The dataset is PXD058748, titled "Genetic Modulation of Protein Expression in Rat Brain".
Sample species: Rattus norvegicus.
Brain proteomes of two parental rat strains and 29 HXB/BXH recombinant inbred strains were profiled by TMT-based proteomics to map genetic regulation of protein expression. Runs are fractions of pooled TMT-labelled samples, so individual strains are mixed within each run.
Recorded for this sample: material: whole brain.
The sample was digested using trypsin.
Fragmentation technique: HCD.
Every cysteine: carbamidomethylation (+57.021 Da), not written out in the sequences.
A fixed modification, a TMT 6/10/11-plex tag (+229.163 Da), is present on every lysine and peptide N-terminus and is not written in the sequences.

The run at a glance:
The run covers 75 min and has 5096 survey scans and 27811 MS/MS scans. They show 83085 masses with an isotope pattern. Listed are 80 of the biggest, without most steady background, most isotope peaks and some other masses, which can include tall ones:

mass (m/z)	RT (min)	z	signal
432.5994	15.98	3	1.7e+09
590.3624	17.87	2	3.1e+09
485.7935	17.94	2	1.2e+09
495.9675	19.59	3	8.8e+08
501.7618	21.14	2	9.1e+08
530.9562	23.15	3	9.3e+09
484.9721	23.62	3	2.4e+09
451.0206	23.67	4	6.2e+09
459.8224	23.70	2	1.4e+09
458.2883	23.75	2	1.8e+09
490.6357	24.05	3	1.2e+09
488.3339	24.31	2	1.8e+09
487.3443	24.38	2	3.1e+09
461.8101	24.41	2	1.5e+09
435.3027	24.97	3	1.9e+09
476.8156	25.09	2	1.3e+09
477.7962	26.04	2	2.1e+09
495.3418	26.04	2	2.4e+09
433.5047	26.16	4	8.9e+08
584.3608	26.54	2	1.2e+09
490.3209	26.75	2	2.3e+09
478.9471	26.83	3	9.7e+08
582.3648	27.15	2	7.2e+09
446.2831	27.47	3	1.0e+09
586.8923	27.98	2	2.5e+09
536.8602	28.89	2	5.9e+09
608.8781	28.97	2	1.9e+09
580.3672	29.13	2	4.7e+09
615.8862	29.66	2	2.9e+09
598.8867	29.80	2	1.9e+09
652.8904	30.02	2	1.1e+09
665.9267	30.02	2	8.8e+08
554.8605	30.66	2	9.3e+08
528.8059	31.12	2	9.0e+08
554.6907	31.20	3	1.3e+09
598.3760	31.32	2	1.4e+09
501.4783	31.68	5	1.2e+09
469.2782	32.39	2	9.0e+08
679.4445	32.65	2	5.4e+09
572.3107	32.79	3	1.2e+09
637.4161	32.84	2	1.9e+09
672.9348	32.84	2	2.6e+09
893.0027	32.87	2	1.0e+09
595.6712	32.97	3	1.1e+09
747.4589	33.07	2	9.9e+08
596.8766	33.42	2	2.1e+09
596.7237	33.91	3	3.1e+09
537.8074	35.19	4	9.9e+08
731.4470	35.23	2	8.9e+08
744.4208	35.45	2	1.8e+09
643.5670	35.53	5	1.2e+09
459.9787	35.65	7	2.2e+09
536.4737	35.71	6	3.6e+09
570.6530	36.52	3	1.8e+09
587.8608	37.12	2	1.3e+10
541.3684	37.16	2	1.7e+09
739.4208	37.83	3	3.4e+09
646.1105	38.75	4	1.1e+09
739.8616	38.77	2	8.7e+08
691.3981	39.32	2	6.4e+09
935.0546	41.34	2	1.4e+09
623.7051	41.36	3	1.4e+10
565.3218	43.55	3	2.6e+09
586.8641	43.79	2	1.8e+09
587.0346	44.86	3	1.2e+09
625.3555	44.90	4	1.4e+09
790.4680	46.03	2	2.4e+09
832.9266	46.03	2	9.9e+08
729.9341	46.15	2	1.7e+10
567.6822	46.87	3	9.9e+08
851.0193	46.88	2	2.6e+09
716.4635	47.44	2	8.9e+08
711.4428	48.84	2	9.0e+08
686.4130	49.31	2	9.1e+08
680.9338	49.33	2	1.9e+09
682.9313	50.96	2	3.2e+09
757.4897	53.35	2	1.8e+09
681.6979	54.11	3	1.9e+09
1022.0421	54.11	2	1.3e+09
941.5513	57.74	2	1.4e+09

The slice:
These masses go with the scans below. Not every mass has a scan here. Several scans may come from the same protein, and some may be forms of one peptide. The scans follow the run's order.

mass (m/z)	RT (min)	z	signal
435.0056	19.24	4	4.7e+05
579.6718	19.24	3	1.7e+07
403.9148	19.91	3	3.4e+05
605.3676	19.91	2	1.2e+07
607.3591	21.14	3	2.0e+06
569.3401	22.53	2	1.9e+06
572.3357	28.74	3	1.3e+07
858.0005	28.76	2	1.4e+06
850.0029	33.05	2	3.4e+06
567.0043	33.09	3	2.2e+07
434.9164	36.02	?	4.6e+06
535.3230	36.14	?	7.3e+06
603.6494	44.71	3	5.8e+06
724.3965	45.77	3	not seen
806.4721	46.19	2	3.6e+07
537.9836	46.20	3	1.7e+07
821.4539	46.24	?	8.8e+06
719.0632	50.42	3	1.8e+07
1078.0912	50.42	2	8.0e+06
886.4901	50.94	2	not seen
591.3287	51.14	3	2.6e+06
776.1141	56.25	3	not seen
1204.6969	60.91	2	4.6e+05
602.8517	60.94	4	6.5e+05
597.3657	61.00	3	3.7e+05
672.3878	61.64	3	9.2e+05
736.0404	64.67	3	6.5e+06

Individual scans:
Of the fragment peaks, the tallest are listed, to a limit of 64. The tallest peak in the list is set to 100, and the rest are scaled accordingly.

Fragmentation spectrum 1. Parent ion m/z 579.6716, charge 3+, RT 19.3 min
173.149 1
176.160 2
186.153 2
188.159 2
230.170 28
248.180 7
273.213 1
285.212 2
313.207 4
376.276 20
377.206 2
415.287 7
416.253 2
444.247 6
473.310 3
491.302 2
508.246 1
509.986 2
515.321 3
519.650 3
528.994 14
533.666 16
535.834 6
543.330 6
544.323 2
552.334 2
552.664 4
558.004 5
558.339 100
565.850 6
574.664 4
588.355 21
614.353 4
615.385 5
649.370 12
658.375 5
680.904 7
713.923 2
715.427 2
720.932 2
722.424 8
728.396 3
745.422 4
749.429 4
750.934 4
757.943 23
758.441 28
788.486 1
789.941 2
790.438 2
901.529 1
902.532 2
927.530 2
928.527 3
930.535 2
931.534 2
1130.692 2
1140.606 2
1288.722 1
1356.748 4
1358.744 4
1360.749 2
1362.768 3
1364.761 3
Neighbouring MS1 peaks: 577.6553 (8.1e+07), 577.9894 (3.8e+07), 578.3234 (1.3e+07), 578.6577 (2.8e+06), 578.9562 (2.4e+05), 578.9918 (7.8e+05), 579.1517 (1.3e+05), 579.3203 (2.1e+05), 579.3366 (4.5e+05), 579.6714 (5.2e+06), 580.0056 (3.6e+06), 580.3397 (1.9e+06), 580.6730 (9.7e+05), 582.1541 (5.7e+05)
Suggested sequence: M[Oxidation]MVANKPDK
Confidence: near certain
Protein: Sorting nexin-2 (Snx2, F7ENB2)
Annotated peaks:
| m/z | ion |
|---|---|
| 230.170 | intact tag |
| 376.276 | y1 |
| 377.206 | b1 |
| 444.247 | b2-CH4SO |
| 473.310 | y4++ |
| 491.302 | y2 |
| 508.246 | b2 |
| 558.339 | p-CH4SO+++ |
| 565.850 | y6++ |
| 588.355 | y3 |
| 614.353 | b4-CH4SO |
| 615.385 | y7++ |
| 680.904 | y8++ |
| 728.396 | b5-CH4SO |
| 1130.692 | y6 |

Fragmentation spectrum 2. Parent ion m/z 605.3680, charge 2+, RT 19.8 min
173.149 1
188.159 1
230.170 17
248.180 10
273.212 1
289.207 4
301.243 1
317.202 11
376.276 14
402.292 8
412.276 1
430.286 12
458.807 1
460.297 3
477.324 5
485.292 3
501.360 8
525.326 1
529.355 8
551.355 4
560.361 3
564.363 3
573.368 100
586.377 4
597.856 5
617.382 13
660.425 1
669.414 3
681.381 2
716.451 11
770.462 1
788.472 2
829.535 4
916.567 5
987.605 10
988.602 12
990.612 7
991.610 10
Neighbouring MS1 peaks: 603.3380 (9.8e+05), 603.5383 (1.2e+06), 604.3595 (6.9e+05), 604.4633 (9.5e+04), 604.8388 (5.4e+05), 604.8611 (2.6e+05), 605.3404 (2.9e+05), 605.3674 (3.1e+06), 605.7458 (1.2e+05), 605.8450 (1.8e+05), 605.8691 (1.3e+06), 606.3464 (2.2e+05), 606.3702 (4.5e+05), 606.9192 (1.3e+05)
Suggested sequence: SIVGM[Oxidation]TK
Confidence: near certain
Protein: Sorting nexin-2 (Snx2, F7ENB2)
Annotated peaks:
| m/z | ion |
|---|---|
| 230.170 | intact tag |
| 289.207 | a1 |
| 317.202 | b1 |
| 376.276 | y1 |
| 402.292 | a2 |
| 412.276 | b2-H2O |
| 430.286 | b2 |
| 460.297 | y2-NH3 |
| 477.324 | y2 |
| 501.360 | a3 |
| 529.355 | b3 |
| 560.361 | y3-CH4SO |
| 573.368 | p-CH4SO++ |
| 586.377 | b4 |
| 617.382 | y4-CH4SO |
| 669.414 | b5-CH4SO |
| 681.381 | y4 |
| 716.451 | y5-CH4SO |
| 770.462 | b6-CH4SO |
| 829.535 | y6-CH4SO |

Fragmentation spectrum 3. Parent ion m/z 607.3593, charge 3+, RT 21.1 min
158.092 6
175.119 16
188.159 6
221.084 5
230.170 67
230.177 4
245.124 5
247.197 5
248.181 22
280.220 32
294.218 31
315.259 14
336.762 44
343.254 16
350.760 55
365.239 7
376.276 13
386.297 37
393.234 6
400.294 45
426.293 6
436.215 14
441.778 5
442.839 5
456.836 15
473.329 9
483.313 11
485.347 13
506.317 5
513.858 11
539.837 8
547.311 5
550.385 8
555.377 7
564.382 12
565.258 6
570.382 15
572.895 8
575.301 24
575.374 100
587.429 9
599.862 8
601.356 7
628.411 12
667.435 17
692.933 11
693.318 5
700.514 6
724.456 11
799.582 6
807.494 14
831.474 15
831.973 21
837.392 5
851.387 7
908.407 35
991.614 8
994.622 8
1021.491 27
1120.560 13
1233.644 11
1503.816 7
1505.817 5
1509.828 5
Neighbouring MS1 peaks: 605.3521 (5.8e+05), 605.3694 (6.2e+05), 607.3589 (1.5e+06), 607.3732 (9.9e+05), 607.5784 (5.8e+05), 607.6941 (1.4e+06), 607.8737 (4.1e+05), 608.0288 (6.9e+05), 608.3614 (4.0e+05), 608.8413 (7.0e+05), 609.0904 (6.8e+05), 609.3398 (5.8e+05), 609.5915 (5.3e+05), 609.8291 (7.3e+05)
Suggested sequence: KLVIGGTQESSSR
Confidence: near certain
Protein: RGD1309543 protein (Ppp1r18, G3V629)
Annotated peaks:
| m/z | ion |
|---|---|
| 158.092 | y1-NH3 |
| 175.119 | y1 |
| 230.170 | intact tag |
| 245.124 | y2-NH3 |
| 294.218 | b1++ |
| 350.760 | b2++ |
| 400.294 | b3++ |
| 436.215 | y4 |
| 456.836 | b4++ |
| 485.347 | b5++ |
| 513.858 | b6++ |
| 555.377 | b7-H2O++ |
| 564.382 | b7++ |
| 565.258 | y5 |
| 587.429 | b1 |
| 601.356 | p-H2O+++ |
| 628.411 | b8++ |
| 692.933 | b9++ |
| 693.318 | y6 |
| 700.514 | b2 |
| 799.582 | b3 |
| 851.387 | y8 |
| 908.407 | y9 |
| 1021.491 | y10 |
| 1120.560 | y11 |
| 1233.644 | y12 |

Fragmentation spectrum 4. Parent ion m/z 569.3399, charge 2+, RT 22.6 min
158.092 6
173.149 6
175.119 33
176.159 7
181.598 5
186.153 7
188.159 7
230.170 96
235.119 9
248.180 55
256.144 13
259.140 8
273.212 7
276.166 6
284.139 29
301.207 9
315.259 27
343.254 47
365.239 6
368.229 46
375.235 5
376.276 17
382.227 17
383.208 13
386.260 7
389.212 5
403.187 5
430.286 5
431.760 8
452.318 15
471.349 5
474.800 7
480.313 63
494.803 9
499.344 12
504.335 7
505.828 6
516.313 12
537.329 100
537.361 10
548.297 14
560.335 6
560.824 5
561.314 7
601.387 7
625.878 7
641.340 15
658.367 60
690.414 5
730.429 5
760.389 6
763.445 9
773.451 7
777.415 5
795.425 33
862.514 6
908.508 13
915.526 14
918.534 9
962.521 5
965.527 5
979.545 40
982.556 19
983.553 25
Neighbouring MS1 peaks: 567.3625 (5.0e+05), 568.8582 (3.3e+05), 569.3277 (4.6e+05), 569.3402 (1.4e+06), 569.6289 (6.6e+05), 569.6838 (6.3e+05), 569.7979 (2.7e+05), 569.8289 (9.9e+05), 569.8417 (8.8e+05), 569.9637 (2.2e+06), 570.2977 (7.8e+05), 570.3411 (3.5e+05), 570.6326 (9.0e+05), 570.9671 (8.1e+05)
Suggested sequence: LHPWVTR
Confidence: near certain
Protein: Calcium/calmodulin-dependent protein kinase kinase 2 (Camkk2, O88831)
Annotated peaks:
| m/z | ion |
|---|---|
| 158.092 | y1-NH3 |
| 175.119 | y1 |
| 230.170 | intact tag |
| 259.140 | y2-NH3 |
| 276.166 | y2 |
| 315.259 | a1 |
| 343.254 | b1 |
| 375.235 | y3 |
| 382.227 | b4++ |
| 383.208 | int(PWV) |
| 389.212 | y6-H2O++ |
| 431.760 | b5++ |
| 452.318 | a2 |
| 480.313 | b2 |
| 560.335 | p-H2O++ |
| 560.824 | p-NH3++ |
| 561.314 | y4 |
| 641.340 | y5-NH3 |
| 658.367 | y5 |
| 763.445 | b4 |
| 777.415 | y6-H2O |
| 795.425 | y6 |
| 862.514 | b5 |

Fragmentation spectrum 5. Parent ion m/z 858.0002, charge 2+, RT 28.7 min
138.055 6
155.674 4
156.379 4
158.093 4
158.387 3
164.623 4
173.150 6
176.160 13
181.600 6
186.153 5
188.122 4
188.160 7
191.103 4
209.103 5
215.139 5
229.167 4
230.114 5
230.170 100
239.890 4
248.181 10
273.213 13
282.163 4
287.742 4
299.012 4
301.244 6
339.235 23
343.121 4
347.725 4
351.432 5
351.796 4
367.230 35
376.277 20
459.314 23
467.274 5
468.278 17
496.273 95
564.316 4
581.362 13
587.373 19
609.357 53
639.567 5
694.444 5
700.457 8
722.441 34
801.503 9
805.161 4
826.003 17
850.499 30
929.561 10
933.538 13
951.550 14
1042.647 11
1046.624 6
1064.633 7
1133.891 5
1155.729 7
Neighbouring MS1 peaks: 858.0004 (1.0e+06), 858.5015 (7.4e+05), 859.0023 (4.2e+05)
Suggested sequence: HEIIQTLQM[Oxidation]K
Confidence: near certain
Protein: Methanethiol oxidase (Selenbp1, Q8VIF7)
Annotated peaks:
| m/z | ion |
|---|---|
| 215.139 | int(TL) |
| 230.114 | int(QT) |
| 230.170 | intact tag |
| 339.235 | a1 |
| 367.230 | b1 |
| 376.277 | y1 |
| 459.314 | y2-CH4SO |
| 467.274 | b6-H2O++ |
| 468.278 | a2 |
| 496.273 | b2 |
| 581.362 | a3 |
| 587.373 | y3-CH4SO |
| 609.357 | b3 |
| 694.444 | a4 |
| 700.457 | y4-CH4SO |
| 722.441 | b4 |
| 801.503 | y5-CH4SO |
| 826.003 | p-CH4SO++ |
| 850.499 | b5 |
| 929.561 | y6-CH4SO |
| 933.538 | b6-H2O |
| 951.550 | b6 |
| 1042.647 | y7-CH4SO |
| 1046.624 | b7-H2O |
| 1064.633 | b7 |
| 1155.729 | y8-CH4SO |

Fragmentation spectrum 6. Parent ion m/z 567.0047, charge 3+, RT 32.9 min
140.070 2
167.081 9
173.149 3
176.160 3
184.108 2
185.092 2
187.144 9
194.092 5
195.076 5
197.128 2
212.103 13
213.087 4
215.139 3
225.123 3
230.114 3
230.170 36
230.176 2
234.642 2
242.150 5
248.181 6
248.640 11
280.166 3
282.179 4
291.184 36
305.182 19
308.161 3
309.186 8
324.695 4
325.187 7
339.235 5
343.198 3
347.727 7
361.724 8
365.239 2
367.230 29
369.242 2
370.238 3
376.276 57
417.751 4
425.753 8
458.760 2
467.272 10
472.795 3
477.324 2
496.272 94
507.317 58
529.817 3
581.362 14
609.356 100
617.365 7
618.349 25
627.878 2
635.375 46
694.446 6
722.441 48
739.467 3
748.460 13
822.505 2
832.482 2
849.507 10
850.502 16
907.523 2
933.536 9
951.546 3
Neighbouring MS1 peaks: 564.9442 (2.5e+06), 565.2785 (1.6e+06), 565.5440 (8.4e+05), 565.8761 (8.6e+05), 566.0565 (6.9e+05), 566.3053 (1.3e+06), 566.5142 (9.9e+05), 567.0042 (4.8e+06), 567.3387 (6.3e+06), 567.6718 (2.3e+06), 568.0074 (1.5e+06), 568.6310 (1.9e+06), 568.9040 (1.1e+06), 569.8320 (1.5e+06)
Relative to scan 5, the neutral mass is about 15.99 Da lighter. Recurring here: that scan's b1, b2, b3, b4, b5, b6 and y1.
Suggested sequence: HEIIQTLQMK
Confidence: near certain
Protein: Methanethiol oxidase (Selenbp1, Q8VIF7)
Annotated peaks:
| m/z | ion |
|---|---|
| 187.144 | int(TL-CO) |
| 197.128 | int(TL-H2O) |
| 212.103 | int(QT-H2O) |
| 215.139 | int(TL) |
| 230.114 | int(QT) |
| 230.170 | intact tag |
| 242.150 | int(IQ) |
| 248.640 | b2++ |
| 305.182 | b3++ |
| 325.187 | int(IQT-H2O) |
| 339.235 | a1 |
| 343.198 | int(IQT) |
| 361.724 | b4++ |
| 367.230 | b1 |
| 376.276 | y1 |
| 425.753 | b5++ |
| 467.272 | b6-H2O++ |
| 496.272 | b2 |
| 507.317 | y2 |
| 581.362 | a3 |
| 609.356 | b3 |
| 617.365 | y3-H2O |
| 618.349 | y3-NH3 |
| 635.375 | y3 |
| 694.446 | a4 |
| 722.441 | b4 |
| 748.460 | y4 |
| 822.505 | a5 |
| 832.482 | b5-H2O |
| 849.507 | y5 |
| 850.502 | b5 |
| 933.536 | b6-H2O |
| 951.546 | b6 |

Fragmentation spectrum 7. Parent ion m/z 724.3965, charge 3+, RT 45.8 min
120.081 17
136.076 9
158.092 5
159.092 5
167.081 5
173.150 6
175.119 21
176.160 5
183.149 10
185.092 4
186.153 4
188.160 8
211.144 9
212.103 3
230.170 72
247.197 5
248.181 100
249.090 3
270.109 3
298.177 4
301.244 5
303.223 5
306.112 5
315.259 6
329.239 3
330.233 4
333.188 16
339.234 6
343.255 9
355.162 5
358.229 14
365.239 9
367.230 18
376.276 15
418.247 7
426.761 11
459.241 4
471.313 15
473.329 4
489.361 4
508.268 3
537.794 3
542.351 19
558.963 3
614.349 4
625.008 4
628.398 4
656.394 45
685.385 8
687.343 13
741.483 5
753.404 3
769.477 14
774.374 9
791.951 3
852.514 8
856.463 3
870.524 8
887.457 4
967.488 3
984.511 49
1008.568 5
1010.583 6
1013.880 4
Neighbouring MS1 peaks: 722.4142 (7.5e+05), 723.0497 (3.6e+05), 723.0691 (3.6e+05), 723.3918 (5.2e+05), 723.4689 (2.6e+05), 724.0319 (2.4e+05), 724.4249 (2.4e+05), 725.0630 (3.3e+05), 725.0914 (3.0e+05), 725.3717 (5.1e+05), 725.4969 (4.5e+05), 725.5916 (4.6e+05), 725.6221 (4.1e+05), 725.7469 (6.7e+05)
Suggested sequence: QLANITM[Oxidation]GLPLSPAADSAR
Confidence: near certain
Protein: WD repeat-containing protein 7 (Wdr7, Q9ERH3)
Annotated peaks:
| m/z | ion |
|---|---|
| 158.092 | y1-NH3 |
| 175.119 | y1 |
| 230.170 | intact tag |
| 298.177 | int(PLS) |
| 306.112 | int(TM[Oxidation]G) |
| 330.233 | a1 |
| 333.188 | y3 |
| 355.162 | int(PAAD) |
| 358.229 | b1 |
| 471.313 | b2 |
| 542.351 | b3 |
| 628.398 | a4 |
| 656.394 | b4 |
| 687.343 | y7 |
| 741.483 | a5 |
| 769.477 | b5 |
| 774.374 | y8 |
| 852.514 | b6-H2O |
| 870.524 | b6 |
| 887.457 | y9 |
| 967.488 | y10-NH3 |
| 984.511 | y10 |
| 1010.583 | b8-CH4SO |

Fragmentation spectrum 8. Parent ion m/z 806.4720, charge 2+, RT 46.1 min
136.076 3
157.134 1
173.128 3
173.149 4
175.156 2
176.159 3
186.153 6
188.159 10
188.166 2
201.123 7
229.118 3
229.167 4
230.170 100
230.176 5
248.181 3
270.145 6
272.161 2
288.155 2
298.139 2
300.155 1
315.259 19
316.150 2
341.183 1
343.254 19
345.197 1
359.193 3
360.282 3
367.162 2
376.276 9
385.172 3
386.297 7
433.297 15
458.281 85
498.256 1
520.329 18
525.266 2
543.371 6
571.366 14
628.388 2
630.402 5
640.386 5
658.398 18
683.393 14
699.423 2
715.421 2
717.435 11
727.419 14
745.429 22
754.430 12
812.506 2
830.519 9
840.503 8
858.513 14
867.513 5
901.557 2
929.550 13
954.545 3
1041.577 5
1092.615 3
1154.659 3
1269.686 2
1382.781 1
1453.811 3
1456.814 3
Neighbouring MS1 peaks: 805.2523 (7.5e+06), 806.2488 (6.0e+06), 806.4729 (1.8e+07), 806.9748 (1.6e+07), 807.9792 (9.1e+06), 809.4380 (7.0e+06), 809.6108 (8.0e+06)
Suggested sequence: LDLSSLAYSGK
Confidence: near certain
Protein: Frataxin, mitochondrial (Fxn, D3ZYW7)
Annotated peaks:
| m/z | ion |
|---|---|
| 136.076 | imm(Y) |
| 173.128 | int(LS-CO) |
| 201.123 | int(LS) |
| 229.118 | int(DL) |
| 230.170 | intact tag |
| 270.145 | int(LSS-H2O) |
| 272.161 | int(SLA) |
| 288.155 | int(LSS) |
| 298.139 | int(DLS-H2O) |
| 315.259 | a1 |
| 316.150 | int(DLS) |
| 343.254 | b1 |
| 359.193 | int(SSLA) |
| 376.276 | y1 |
| 433.297 | y2 |
| 458.281 | b2 |
| 520.329 | y3 |
| 543.371 | a3 |
| 571.366 | b3 |
| 630.402 | a4 |
| 640.386 | b4-H2O |
| 658.398 | b4 |
| 683.393 | y4 |
| 717.435 | a5 |
| 727.419 | b5-H2O |
| 745.429 | b5 |
| 754.430 | y5 |
| 830.519 | a6 |
| 840.503 | b6-H2O |
| 858.513 | b6 |
| 867.513 | y6 |
| 901.557 | a7 |
| 929.550 | b7 |
| 954.545 | y7 |
| 1041.577 | y8 |
| 1092.615 | b8 |
| 1154.659 | y9 |
| 1269.686 | y10 |

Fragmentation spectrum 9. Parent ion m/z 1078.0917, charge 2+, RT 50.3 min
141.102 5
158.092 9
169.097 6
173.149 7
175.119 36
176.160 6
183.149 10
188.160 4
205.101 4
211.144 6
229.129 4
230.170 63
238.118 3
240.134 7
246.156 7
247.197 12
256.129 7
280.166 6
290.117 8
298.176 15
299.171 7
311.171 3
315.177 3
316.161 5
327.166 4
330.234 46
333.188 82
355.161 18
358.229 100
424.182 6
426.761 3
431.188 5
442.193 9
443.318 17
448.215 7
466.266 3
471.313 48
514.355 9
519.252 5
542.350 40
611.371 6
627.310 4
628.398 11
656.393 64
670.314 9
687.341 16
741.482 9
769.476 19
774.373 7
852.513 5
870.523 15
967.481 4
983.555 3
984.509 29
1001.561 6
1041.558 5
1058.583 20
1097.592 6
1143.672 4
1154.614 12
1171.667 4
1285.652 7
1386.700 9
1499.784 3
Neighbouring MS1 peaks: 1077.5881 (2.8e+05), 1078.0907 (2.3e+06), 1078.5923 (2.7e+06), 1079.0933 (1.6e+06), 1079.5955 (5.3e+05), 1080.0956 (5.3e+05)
Against scan 7, this peptide measures about 16.00 Da lighter. The peaks in common include that scan's b4, b5, b6, y1, y3, y7, y8 and y10.
Suggested sequence: QLANITMGLPLSPAADSAR
Confidence: near certain
Protein: WD repeat-containing protein 7 (Wdr7, Q9ERH3)
Annotated peaks:
| m/z | ion |
|---|---|
| 141.102 | int(PA-CO) |
| 158.092 | y1-NH3 |
| 169.097 | int(PA) |
| 175.119 | y1 |
| 183.149 | int(LP-CO) |
| 211.144 | int(LP) |
| 229.129 | y2-NH3 |
| 230.170 | intact tag |
| 238.118 | int(SPA-H2O) |
| 240.134 | int(PAA) |
| 246.156 | y2 |
| 256.129 | int(SPA) |
| 280.166 | int(PLS-H2O) |
| 290.117 | int(TMG) |
| 298.176 | int(PLS) |
| 299.171 | int(LAN) |
| 315.177 | y3-H2O |
| 316.161 | y3-NH3 |
| 327.166 | int(SPAA) |
| 330.234 | a1 |
| 333.188 | y3 |
| 355.161 | int(PAAD) |
| 358.229 | b1 |
| 431.188 | y4-NH3 |
| 442.193 | int(PAADS) |
| 443.318 | a2 |
| 448.215 | y4 |
| 466.266 | int(PLSPA) |
| 471.313 | b2 |
| 514.355 | a3 |
| 519.252 | y5 |
| 542.350 | b3 |
| 628.398 | a4 |
| 656.393 | b4 |
| 670.314 | y7-NH3 |
| 687.341 | y7 |
| 741.482 | a5 |
| 769.476 | b5 |
| 774.373 | y8 |
| 852.513 | b6-H2O |
| 870.523 | b6 |
| 967.481 | y10-NH3 |
| 983.555 | b7-H2O |
| 984.509 | y10 |
| 1001.561 | b7 |
| 1041.558 | b8-NH3 |
| 1058.583 | b8 |
| 1097.592 | y11 |
| 1143.672 | a9 |
| 1154.614 | y12 |
| 1171.667 | b9 |
| 1285.652 | y13 |
| 1386.700 | y14 |
| 1499.784 | y15 |

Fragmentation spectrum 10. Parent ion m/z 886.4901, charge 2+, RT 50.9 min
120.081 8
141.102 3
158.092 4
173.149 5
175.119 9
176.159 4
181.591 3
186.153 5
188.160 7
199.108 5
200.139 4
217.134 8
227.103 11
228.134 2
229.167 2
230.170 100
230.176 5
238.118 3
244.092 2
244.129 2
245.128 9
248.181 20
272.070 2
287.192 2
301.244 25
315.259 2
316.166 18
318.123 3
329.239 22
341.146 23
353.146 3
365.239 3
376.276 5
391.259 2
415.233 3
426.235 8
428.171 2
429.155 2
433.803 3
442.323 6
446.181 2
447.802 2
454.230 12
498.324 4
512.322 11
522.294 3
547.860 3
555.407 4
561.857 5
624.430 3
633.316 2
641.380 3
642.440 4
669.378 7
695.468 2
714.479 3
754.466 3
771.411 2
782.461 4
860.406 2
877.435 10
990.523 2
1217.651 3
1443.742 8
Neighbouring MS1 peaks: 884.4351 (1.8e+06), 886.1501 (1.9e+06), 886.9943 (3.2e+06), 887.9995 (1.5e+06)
Suggested sequence: VPENLLPFAVQCR
Confidence: near certain
Protein: Ubiquitin conjugation factor E4 A (Ube4a, Q6P7A2)
Annotated peaks:
| m/z | ion |
|---|---|
| 120.081 | imm(F) |
| 158.092 | y1-NH3 |
| 175.119 | y1 |
| 230.170 | intact tag |
| 301.244 | a1 |
| 316.166 | int(PFA) |
| 318.123 | y2-NH3 |
| 329.239 | b1 |
| 341.146 | int(PEN) |
| 415.233 | int(PFAV) |
| 446.181 | y3-NH3 |
| 454.230 | int(PENL) |
| 633.316 | y5 |
| 641.380 | a4 |
| 669.378 | b4 |
| 754.466 | a5 |
| 782.461 | b5 |
| 860.406 | y7-NH3 |
| 877.435 | y7 |
| 990.523 | y8 |
| 1217.651 | y10 |
| 1443.742 | y12 |

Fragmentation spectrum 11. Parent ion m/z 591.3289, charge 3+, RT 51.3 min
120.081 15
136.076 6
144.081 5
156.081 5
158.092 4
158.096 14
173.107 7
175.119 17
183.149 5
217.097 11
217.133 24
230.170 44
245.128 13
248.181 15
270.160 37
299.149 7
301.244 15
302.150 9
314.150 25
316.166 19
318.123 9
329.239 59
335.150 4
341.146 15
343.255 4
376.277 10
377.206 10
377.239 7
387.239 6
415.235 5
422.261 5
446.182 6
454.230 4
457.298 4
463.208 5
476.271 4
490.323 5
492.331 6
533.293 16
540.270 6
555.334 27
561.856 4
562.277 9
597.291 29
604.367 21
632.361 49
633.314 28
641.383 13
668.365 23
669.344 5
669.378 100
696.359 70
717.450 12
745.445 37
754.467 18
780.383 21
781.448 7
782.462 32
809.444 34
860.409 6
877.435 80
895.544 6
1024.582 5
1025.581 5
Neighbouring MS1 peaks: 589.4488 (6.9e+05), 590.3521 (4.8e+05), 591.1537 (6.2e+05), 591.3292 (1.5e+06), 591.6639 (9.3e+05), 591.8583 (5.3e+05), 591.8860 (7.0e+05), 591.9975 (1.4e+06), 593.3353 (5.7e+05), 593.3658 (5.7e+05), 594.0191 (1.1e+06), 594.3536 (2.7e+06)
The same neutral mass as scan 10, in a different charge state and at about the same time. Recurring here: scan 10's b1, b4, b5, y1, y5 and y7.
Suggested sequence: VPENLLPFAVQCR
Confidence: near certain
Protein: Ubiquitin conjugation factor E4 A (Ube4a, Q6P7A2)
Annotated peaks:
| m/z | ion |
|---|---|
| 120.081 | imm(F) |
| 158.092 | y1-NH3 |
| 175.119 | y1 |
| 230.170 | intact tag |
| 301.244 | a1 |
| 316.166 | int(PFA) |
| 318.123 | y2-NH3 |
| 329.239 | b1 |
| 335.150 | y2 |
| 341.146 | int(PEN) |
| 415.235 | int(PFAV) |
| 446.182 | y3-NH3 |
| 454.230 | int(PENL) |
| 463.208 | y3 |
| 555.334 | b3 |
| 562.277 | y4 |
| 633.314 | y5 |
| 641.383 | a4 |
| 669.378 | b4 |
| 754.467 | a5 |
| 780.383 | y6 |
| 782.462 | b5 |
| 860.409 | y7-NH3 |
| 877.435 | y7 |
| 895.544 | b6 |

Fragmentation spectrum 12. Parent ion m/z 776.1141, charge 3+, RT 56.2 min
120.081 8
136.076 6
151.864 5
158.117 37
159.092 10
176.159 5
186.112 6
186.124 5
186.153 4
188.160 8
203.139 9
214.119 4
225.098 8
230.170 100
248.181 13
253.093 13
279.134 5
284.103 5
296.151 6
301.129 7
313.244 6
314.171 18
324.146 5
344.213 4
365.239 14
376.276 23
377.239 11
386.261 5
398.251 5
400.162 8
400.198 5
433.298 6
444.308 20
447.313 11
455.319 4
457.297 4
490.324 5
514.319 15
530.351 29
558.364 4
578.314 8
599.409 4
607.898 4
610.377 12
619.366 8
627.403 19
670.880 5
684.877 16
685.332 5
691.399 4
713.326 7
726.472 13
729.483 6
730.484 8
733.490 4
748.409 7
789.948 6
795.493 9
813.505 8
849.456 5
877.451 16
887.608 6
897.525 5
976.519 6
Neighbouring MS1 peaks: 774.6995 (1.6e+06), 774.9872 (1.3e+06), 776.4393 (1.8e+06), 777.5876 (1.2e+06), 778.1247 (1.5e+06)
Suggested sequence: NLGIVSVTSTDISSLYAK
Confidence: near certain
Protein: tRNA (guanine(27)-N(2))-dimethyltransferase (Trmt1l, Q496Z9)
Annotated peaks:
| m/z | ion |
|---|---|
| 136.076 | imm(Y) |
| 230.170 | intact tag |
| 344.213 | b1 |
| 376.276 | y1 |
| 447.313 | y2 |
| 457.297 | b2 |
| 514.319 | b3 |
| 599.409 | a4 |
| 610.377 | y3 |
| 627.403 | b4 |
| 726.472 | b5 |
| 748.409 | y12-H2O++ |
| 795.493 | b6-H2O |
| 813.505 | b6 |
| 897.525 | y6 |

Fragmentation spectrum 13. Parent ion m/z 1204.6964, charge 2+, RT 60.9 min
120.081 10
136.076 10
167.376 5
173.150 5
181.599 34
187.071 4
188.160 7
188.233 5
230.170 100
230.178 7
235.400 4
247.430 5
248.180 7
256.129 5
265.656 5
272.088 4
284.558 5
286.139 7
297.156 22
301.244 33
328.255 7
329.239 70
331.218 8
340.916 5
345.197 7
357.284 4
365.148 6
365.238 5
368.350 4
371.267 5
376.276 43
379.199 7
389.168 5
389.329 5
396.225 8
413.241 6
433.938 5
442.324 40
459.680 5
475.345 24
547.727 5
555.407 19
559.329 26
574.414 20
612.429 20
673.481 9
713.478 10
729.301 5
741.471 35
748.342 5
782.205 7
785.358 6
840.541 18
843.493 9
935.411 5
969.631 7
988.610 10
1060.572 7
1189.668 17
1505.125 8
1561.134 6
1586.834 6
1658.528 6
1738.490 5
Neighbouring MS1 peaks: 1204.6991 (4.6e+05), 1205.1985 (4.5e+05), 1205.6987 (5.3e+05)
Suggested sequence: VILGEVFSDYSPAQVVVK
Confidence: near certain
Protein: non-specific serine/threonine protein kinase (Lmtk3, F1LSB5)
Annotated peaks:
| m/z | ion |
|---|---|
| 120.081 | imm(F) |
| 136.076 | imm(Y) |
| 187.071 | int(GE) |
| 230.170 | intact tag |
| 256.129 | int(SPA) |
| 286.139 | int(GEV) |
| 297.156 | int(PAQ) |
| 301.244 | a1 |
| 329.239 | b1 |
| 376.276 | y1 |
| 396.225 | int(PAQV) |
| 413.241 | int(ILGE) |
| 442.324 | b2 |
| 475.345 | y2 |
| 555.407 | b3 |
| 574.414 | y3 |
| 612.429 | b4 |
| 673.481 | y4 |
| 713.478 | a5 |
| 741.471 | b5 |
| 840.541 | b6 |
| 969.631 | y7 |
| 1189.668 | b9 |

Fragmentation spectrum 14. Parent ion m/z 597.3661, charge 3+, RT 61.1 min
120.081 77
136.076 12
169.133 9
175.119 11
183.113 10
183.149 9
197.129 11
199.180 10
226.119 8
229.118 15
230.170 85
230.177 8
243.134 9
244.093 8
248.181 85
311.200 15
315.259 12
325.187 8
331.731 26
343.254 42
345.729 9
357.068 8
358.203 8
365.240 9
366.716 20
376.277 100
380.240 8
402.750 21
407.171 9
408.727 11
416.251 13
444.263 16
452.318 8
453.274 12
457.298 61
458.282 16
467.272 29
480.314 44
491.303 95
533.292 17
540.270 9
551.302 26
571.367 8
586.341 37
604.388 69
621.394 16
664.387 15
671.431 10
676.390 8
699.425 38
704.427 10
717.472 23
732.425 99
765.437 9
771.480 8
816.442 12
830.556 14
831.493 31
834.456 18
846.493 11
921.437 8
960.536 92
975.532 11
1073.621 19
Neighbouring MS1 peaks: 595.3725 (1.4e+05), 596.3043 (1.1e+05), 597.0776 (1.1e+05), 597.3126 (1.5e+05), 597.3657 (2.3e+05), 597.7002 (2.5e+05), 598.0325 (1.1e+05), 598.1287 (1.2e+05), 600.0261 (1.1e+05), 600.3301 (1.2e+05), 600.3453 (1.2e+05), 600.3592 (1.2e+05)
Suggested sequence: LNFQVELLLDK
Confidence: near certain
Protein: Integrin subunit alpha V (Itgav, F1LZX9)
Annotated peaks:
| m/z | ion |
|---|---|
| 120.081 | imm(F) |
| 229.118 | int(VE) |
| 230.170 | intact tag |
| 243.134 | int(EL) |
| 315.259 | a1 |
| 343.254 | b1 |
| 376.277 | y1 |
| 457.298 | b2 |
| 491.303 | y2 |
| 604.388 | y3 |
| 704.427 | a4 |
| 717.472 | y4 |
| 732.425 | b4 |
| 830.556 | y5 |
| 831.493 | b5 |
| 960.536 | b6 |
| 1073.621 | b7 |

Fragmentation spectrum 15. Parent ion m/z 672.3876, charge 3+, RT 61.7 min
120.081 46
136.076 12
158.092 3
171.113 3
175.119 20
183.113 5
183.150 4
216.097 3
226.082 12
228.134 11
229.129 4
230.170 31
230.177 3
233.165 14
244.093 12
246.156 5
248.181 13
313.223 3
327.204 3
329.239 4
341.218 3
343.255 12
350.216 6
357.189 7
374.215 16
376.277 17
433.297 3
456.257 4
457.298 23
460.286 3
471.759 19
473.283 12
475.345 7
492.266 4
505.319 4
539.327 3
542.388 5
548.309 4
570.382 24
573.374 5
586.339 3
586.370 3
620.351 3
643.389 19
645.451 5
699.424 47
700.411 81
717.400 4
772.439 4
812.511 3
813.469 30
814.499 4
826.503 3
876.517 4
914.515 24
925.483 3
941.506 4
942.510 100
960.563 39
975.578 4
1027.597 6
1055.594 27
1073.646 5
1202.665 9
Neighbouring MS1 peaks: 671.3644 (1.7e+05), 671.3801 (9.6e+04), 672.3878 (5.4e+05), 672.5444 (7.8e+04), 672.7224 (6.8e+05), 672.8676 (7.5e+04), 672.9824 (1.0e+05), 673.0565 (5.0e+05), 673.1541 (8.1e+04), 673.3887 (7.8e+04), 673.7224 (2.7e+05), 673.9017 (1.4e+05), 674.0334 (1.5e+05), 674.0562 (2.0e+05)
Suggested sequence: LNLENEIFIGGLVGAAR
Confidence: near certain
Protein: Contactin-associated protein 1 (Cntnap1, P97846)
Annotated peaks:
| m/z | ion |
|---|---|
| 120.081 | imm(F) |
| 158.092 | y1-NH3 |
| 171.113 | int(IG) |
| 175.119 | y1 |
| 216.097 | int(EN-CO) |
| 226.082 | int(EN-H2O) |
| 228.134 | int(NL) |
| 229.129 | y2-NH3 |
| 230.170 | intact tag |
| 244.093 | int(EN) |
| 246.156 | y2 |
| 327.204 | int(GGLV) |
| 341.218 | int(IGGL) |
| 343.255 | b1 |
| 357.189 | y4-NH3 |
| 374.215 | y4 |
| 456.257 | y5-NH3 |
| 457.298 | b2 |
| 473.283 | y5 |
| 542.388 | a3 |
| 570.382 | b3 |
| 586.370 | y6 |
| 643.389 | y7 |
| 699.424 | b4 |
| 700.411 | y8 |
| 813.469 | b5 |
| 914.515 | a6 |
| 925.483 | b6-NH3 |
| 942.510 | b6 |
| 960.563 | y10 |
| 1027.597 | a7 |
| 1055.594 | b7 |
| 1073.646 | y11 |
| 1202.665 | b8 |

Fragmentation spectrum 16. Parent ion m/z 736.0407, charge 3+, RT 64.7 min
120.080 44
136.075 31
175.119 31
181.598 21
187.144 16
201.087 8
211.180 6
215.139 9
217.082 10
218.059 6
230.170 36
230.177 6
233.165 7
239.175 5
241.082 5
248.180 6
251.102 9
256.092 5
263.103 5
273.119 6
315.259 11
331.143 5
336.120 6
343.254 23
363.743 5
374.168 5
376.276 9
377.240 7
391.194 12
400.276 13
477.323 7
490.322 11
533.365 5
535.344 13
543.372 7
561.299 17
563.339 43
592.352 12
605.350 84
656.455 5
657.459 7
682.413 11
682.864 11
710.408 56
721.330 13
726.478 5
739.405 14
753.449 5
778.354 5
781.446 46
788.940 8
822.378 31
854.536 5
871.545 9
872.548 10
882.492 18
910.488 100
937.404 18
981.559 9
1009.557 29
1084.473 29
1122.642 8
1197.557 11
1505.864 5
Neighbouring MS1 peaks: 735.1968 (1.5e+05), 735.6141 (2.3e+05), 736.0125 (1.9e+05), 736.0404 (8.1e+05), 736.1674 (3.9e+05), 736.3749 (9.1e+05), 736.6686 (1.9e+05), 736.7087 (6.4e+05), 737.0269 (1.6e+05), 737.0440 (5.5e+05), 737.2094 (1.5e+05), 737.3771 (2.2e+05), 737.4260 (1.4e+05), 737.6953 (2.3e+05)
Suggested sequence: LGYFAEVLFDTCGITDR
Confidence: near certain
Protein: Contactin-associated protein 1 (Cntnap1, P97846)
Annotated peaks:
| m/z | ion |
|---|---|
| 120.080 | imm(F) |
| 136.075 | imm(Y) |
| 175.119 | y1 |
| 187.144 | int(IT-CO) |
| 201.087 | int(AE) |
| 215.139 | int(IT) |
| 217.082 | int(DT) |
| 218.059 | int(CG) |
| 230.170 | intact tag |
| 263.103 | int(FD) |
| 273.119 | y2-NH3 |
| 315.259 | a1 |
| 331.143 | int(CGI) |
| 343.254 | b1 |
| 374.168 | y3-NH3 |
| 391.194 | y3 |
| 400.276 | b2 |
| 535.344 | a3 |
| 561.299 | y5 |
| 563.339 | b3 |
| 682.413 | a4 |
| 710.408 | b4 |
| 721.330 | y6 |
| 753.449 | a5 |
| 781.446 | b5 |
| 822.378 | y7 |
| 882.492 | a6 |
| 910.488 | b6 |
| 937.404 | y8 |
| 981.559 | a7 |
| 1009.557 | b7 |
| 1084.473 | y9 |
| 1122.642 | b8 |
| 1197.557 | y10 |

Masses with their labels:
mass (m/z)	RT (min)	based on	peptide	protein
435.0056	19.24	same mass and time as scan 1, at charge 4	M[Oxidation]MVANKPDK	Snx2
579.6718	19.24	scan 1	M[Oxidation]MVANKPDK	Snx2
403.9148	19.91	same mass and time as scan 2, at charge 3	SIVGM[Oxidation]TK	Snx2
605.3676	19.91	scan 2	SIVGM[Oxidation]TK	Snx2
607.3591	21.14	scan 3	KLVIGGTQESSSR	Ppp1r18
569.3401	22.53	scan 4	LHPWVTR	Camkk2
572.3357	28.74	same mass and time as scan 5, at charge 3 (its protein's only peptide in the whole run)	HEIIQTLQM[Oxidation]K	Selenbp1 (rests on one peptide)
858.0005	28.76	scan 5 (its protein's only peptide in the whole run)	HEIIQTLQM[Oxidation]K	Selenbp1 (rests on one peptide)
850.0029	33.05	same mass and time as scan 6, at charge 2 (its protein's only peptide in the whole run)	HEIIQTLQMK	Selenbp1 (rests on one peptide)
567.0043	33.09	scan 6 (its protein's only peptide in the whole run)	HEIIQTLQMK	Selenbp1 (rests on one peptide)
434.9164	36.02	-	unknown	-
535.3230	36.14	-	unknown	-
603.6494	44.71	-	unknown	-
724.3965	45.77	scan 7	QLANITM[Oxidation]GLPLSPAADSAR	Wdr7
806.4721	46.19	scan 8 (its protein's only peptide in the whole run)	LDLSSLAYSGK	Fxn (rests on one peptide)
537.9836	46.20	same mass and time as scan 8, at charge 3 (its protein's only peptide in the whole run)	LDLSSLAYSGK	Fxn (rests on one peptide)
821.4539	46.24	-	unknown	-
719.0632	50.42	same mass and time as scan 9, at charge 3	QLANITMGLPLSPAADSAR	Wdr7
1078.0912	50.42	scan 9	QLANITMGLPLSPAADSAR	Wdr7
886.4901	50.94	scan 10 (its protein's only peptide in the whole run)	VPENLLPFAVQCR	Ube4a (rests on one peptide)
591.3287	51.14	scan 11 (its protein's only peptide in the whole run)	VPENLLPFAVQCR	Ube4a (rests on one peptide)
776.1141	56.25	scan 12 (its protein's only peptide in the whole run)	NLGIVSVTSTDISSLYAK	Trmt1l (rests on one peptide)
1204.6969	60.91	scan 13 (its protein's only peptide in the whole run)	VILGEVFSDYSPAQVVVK	Lmtk3 (rests on one peptide)
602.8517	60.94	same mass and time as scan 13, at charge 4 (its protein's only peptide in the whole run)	VILGEVFSDYSPAQVVVK	Lmtk3 (rests on one peptide)
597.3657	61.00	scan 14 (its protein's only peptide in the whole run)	LNFQVELLLDK	Itgav (rests on one peptide)
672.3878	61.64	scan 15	LNLENEIFIGGLVGAAR	Cntnap1
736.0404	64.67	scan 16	LGYFAEVLFDTCGITDR	Cntnap1

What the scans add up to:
- Scans 1 and 2: 2 peptides of Sorting nexin-2 (Snx2, F7ENB2). These scans cover residues 212-218 and 434-442 of its 523 residues.
- Scans 15 and 16: 2 peptides of Contactin-associated protein 1 (Cntnap1, P97846). These scans cover residues 296-312 and 528-544 of its 1381 residues.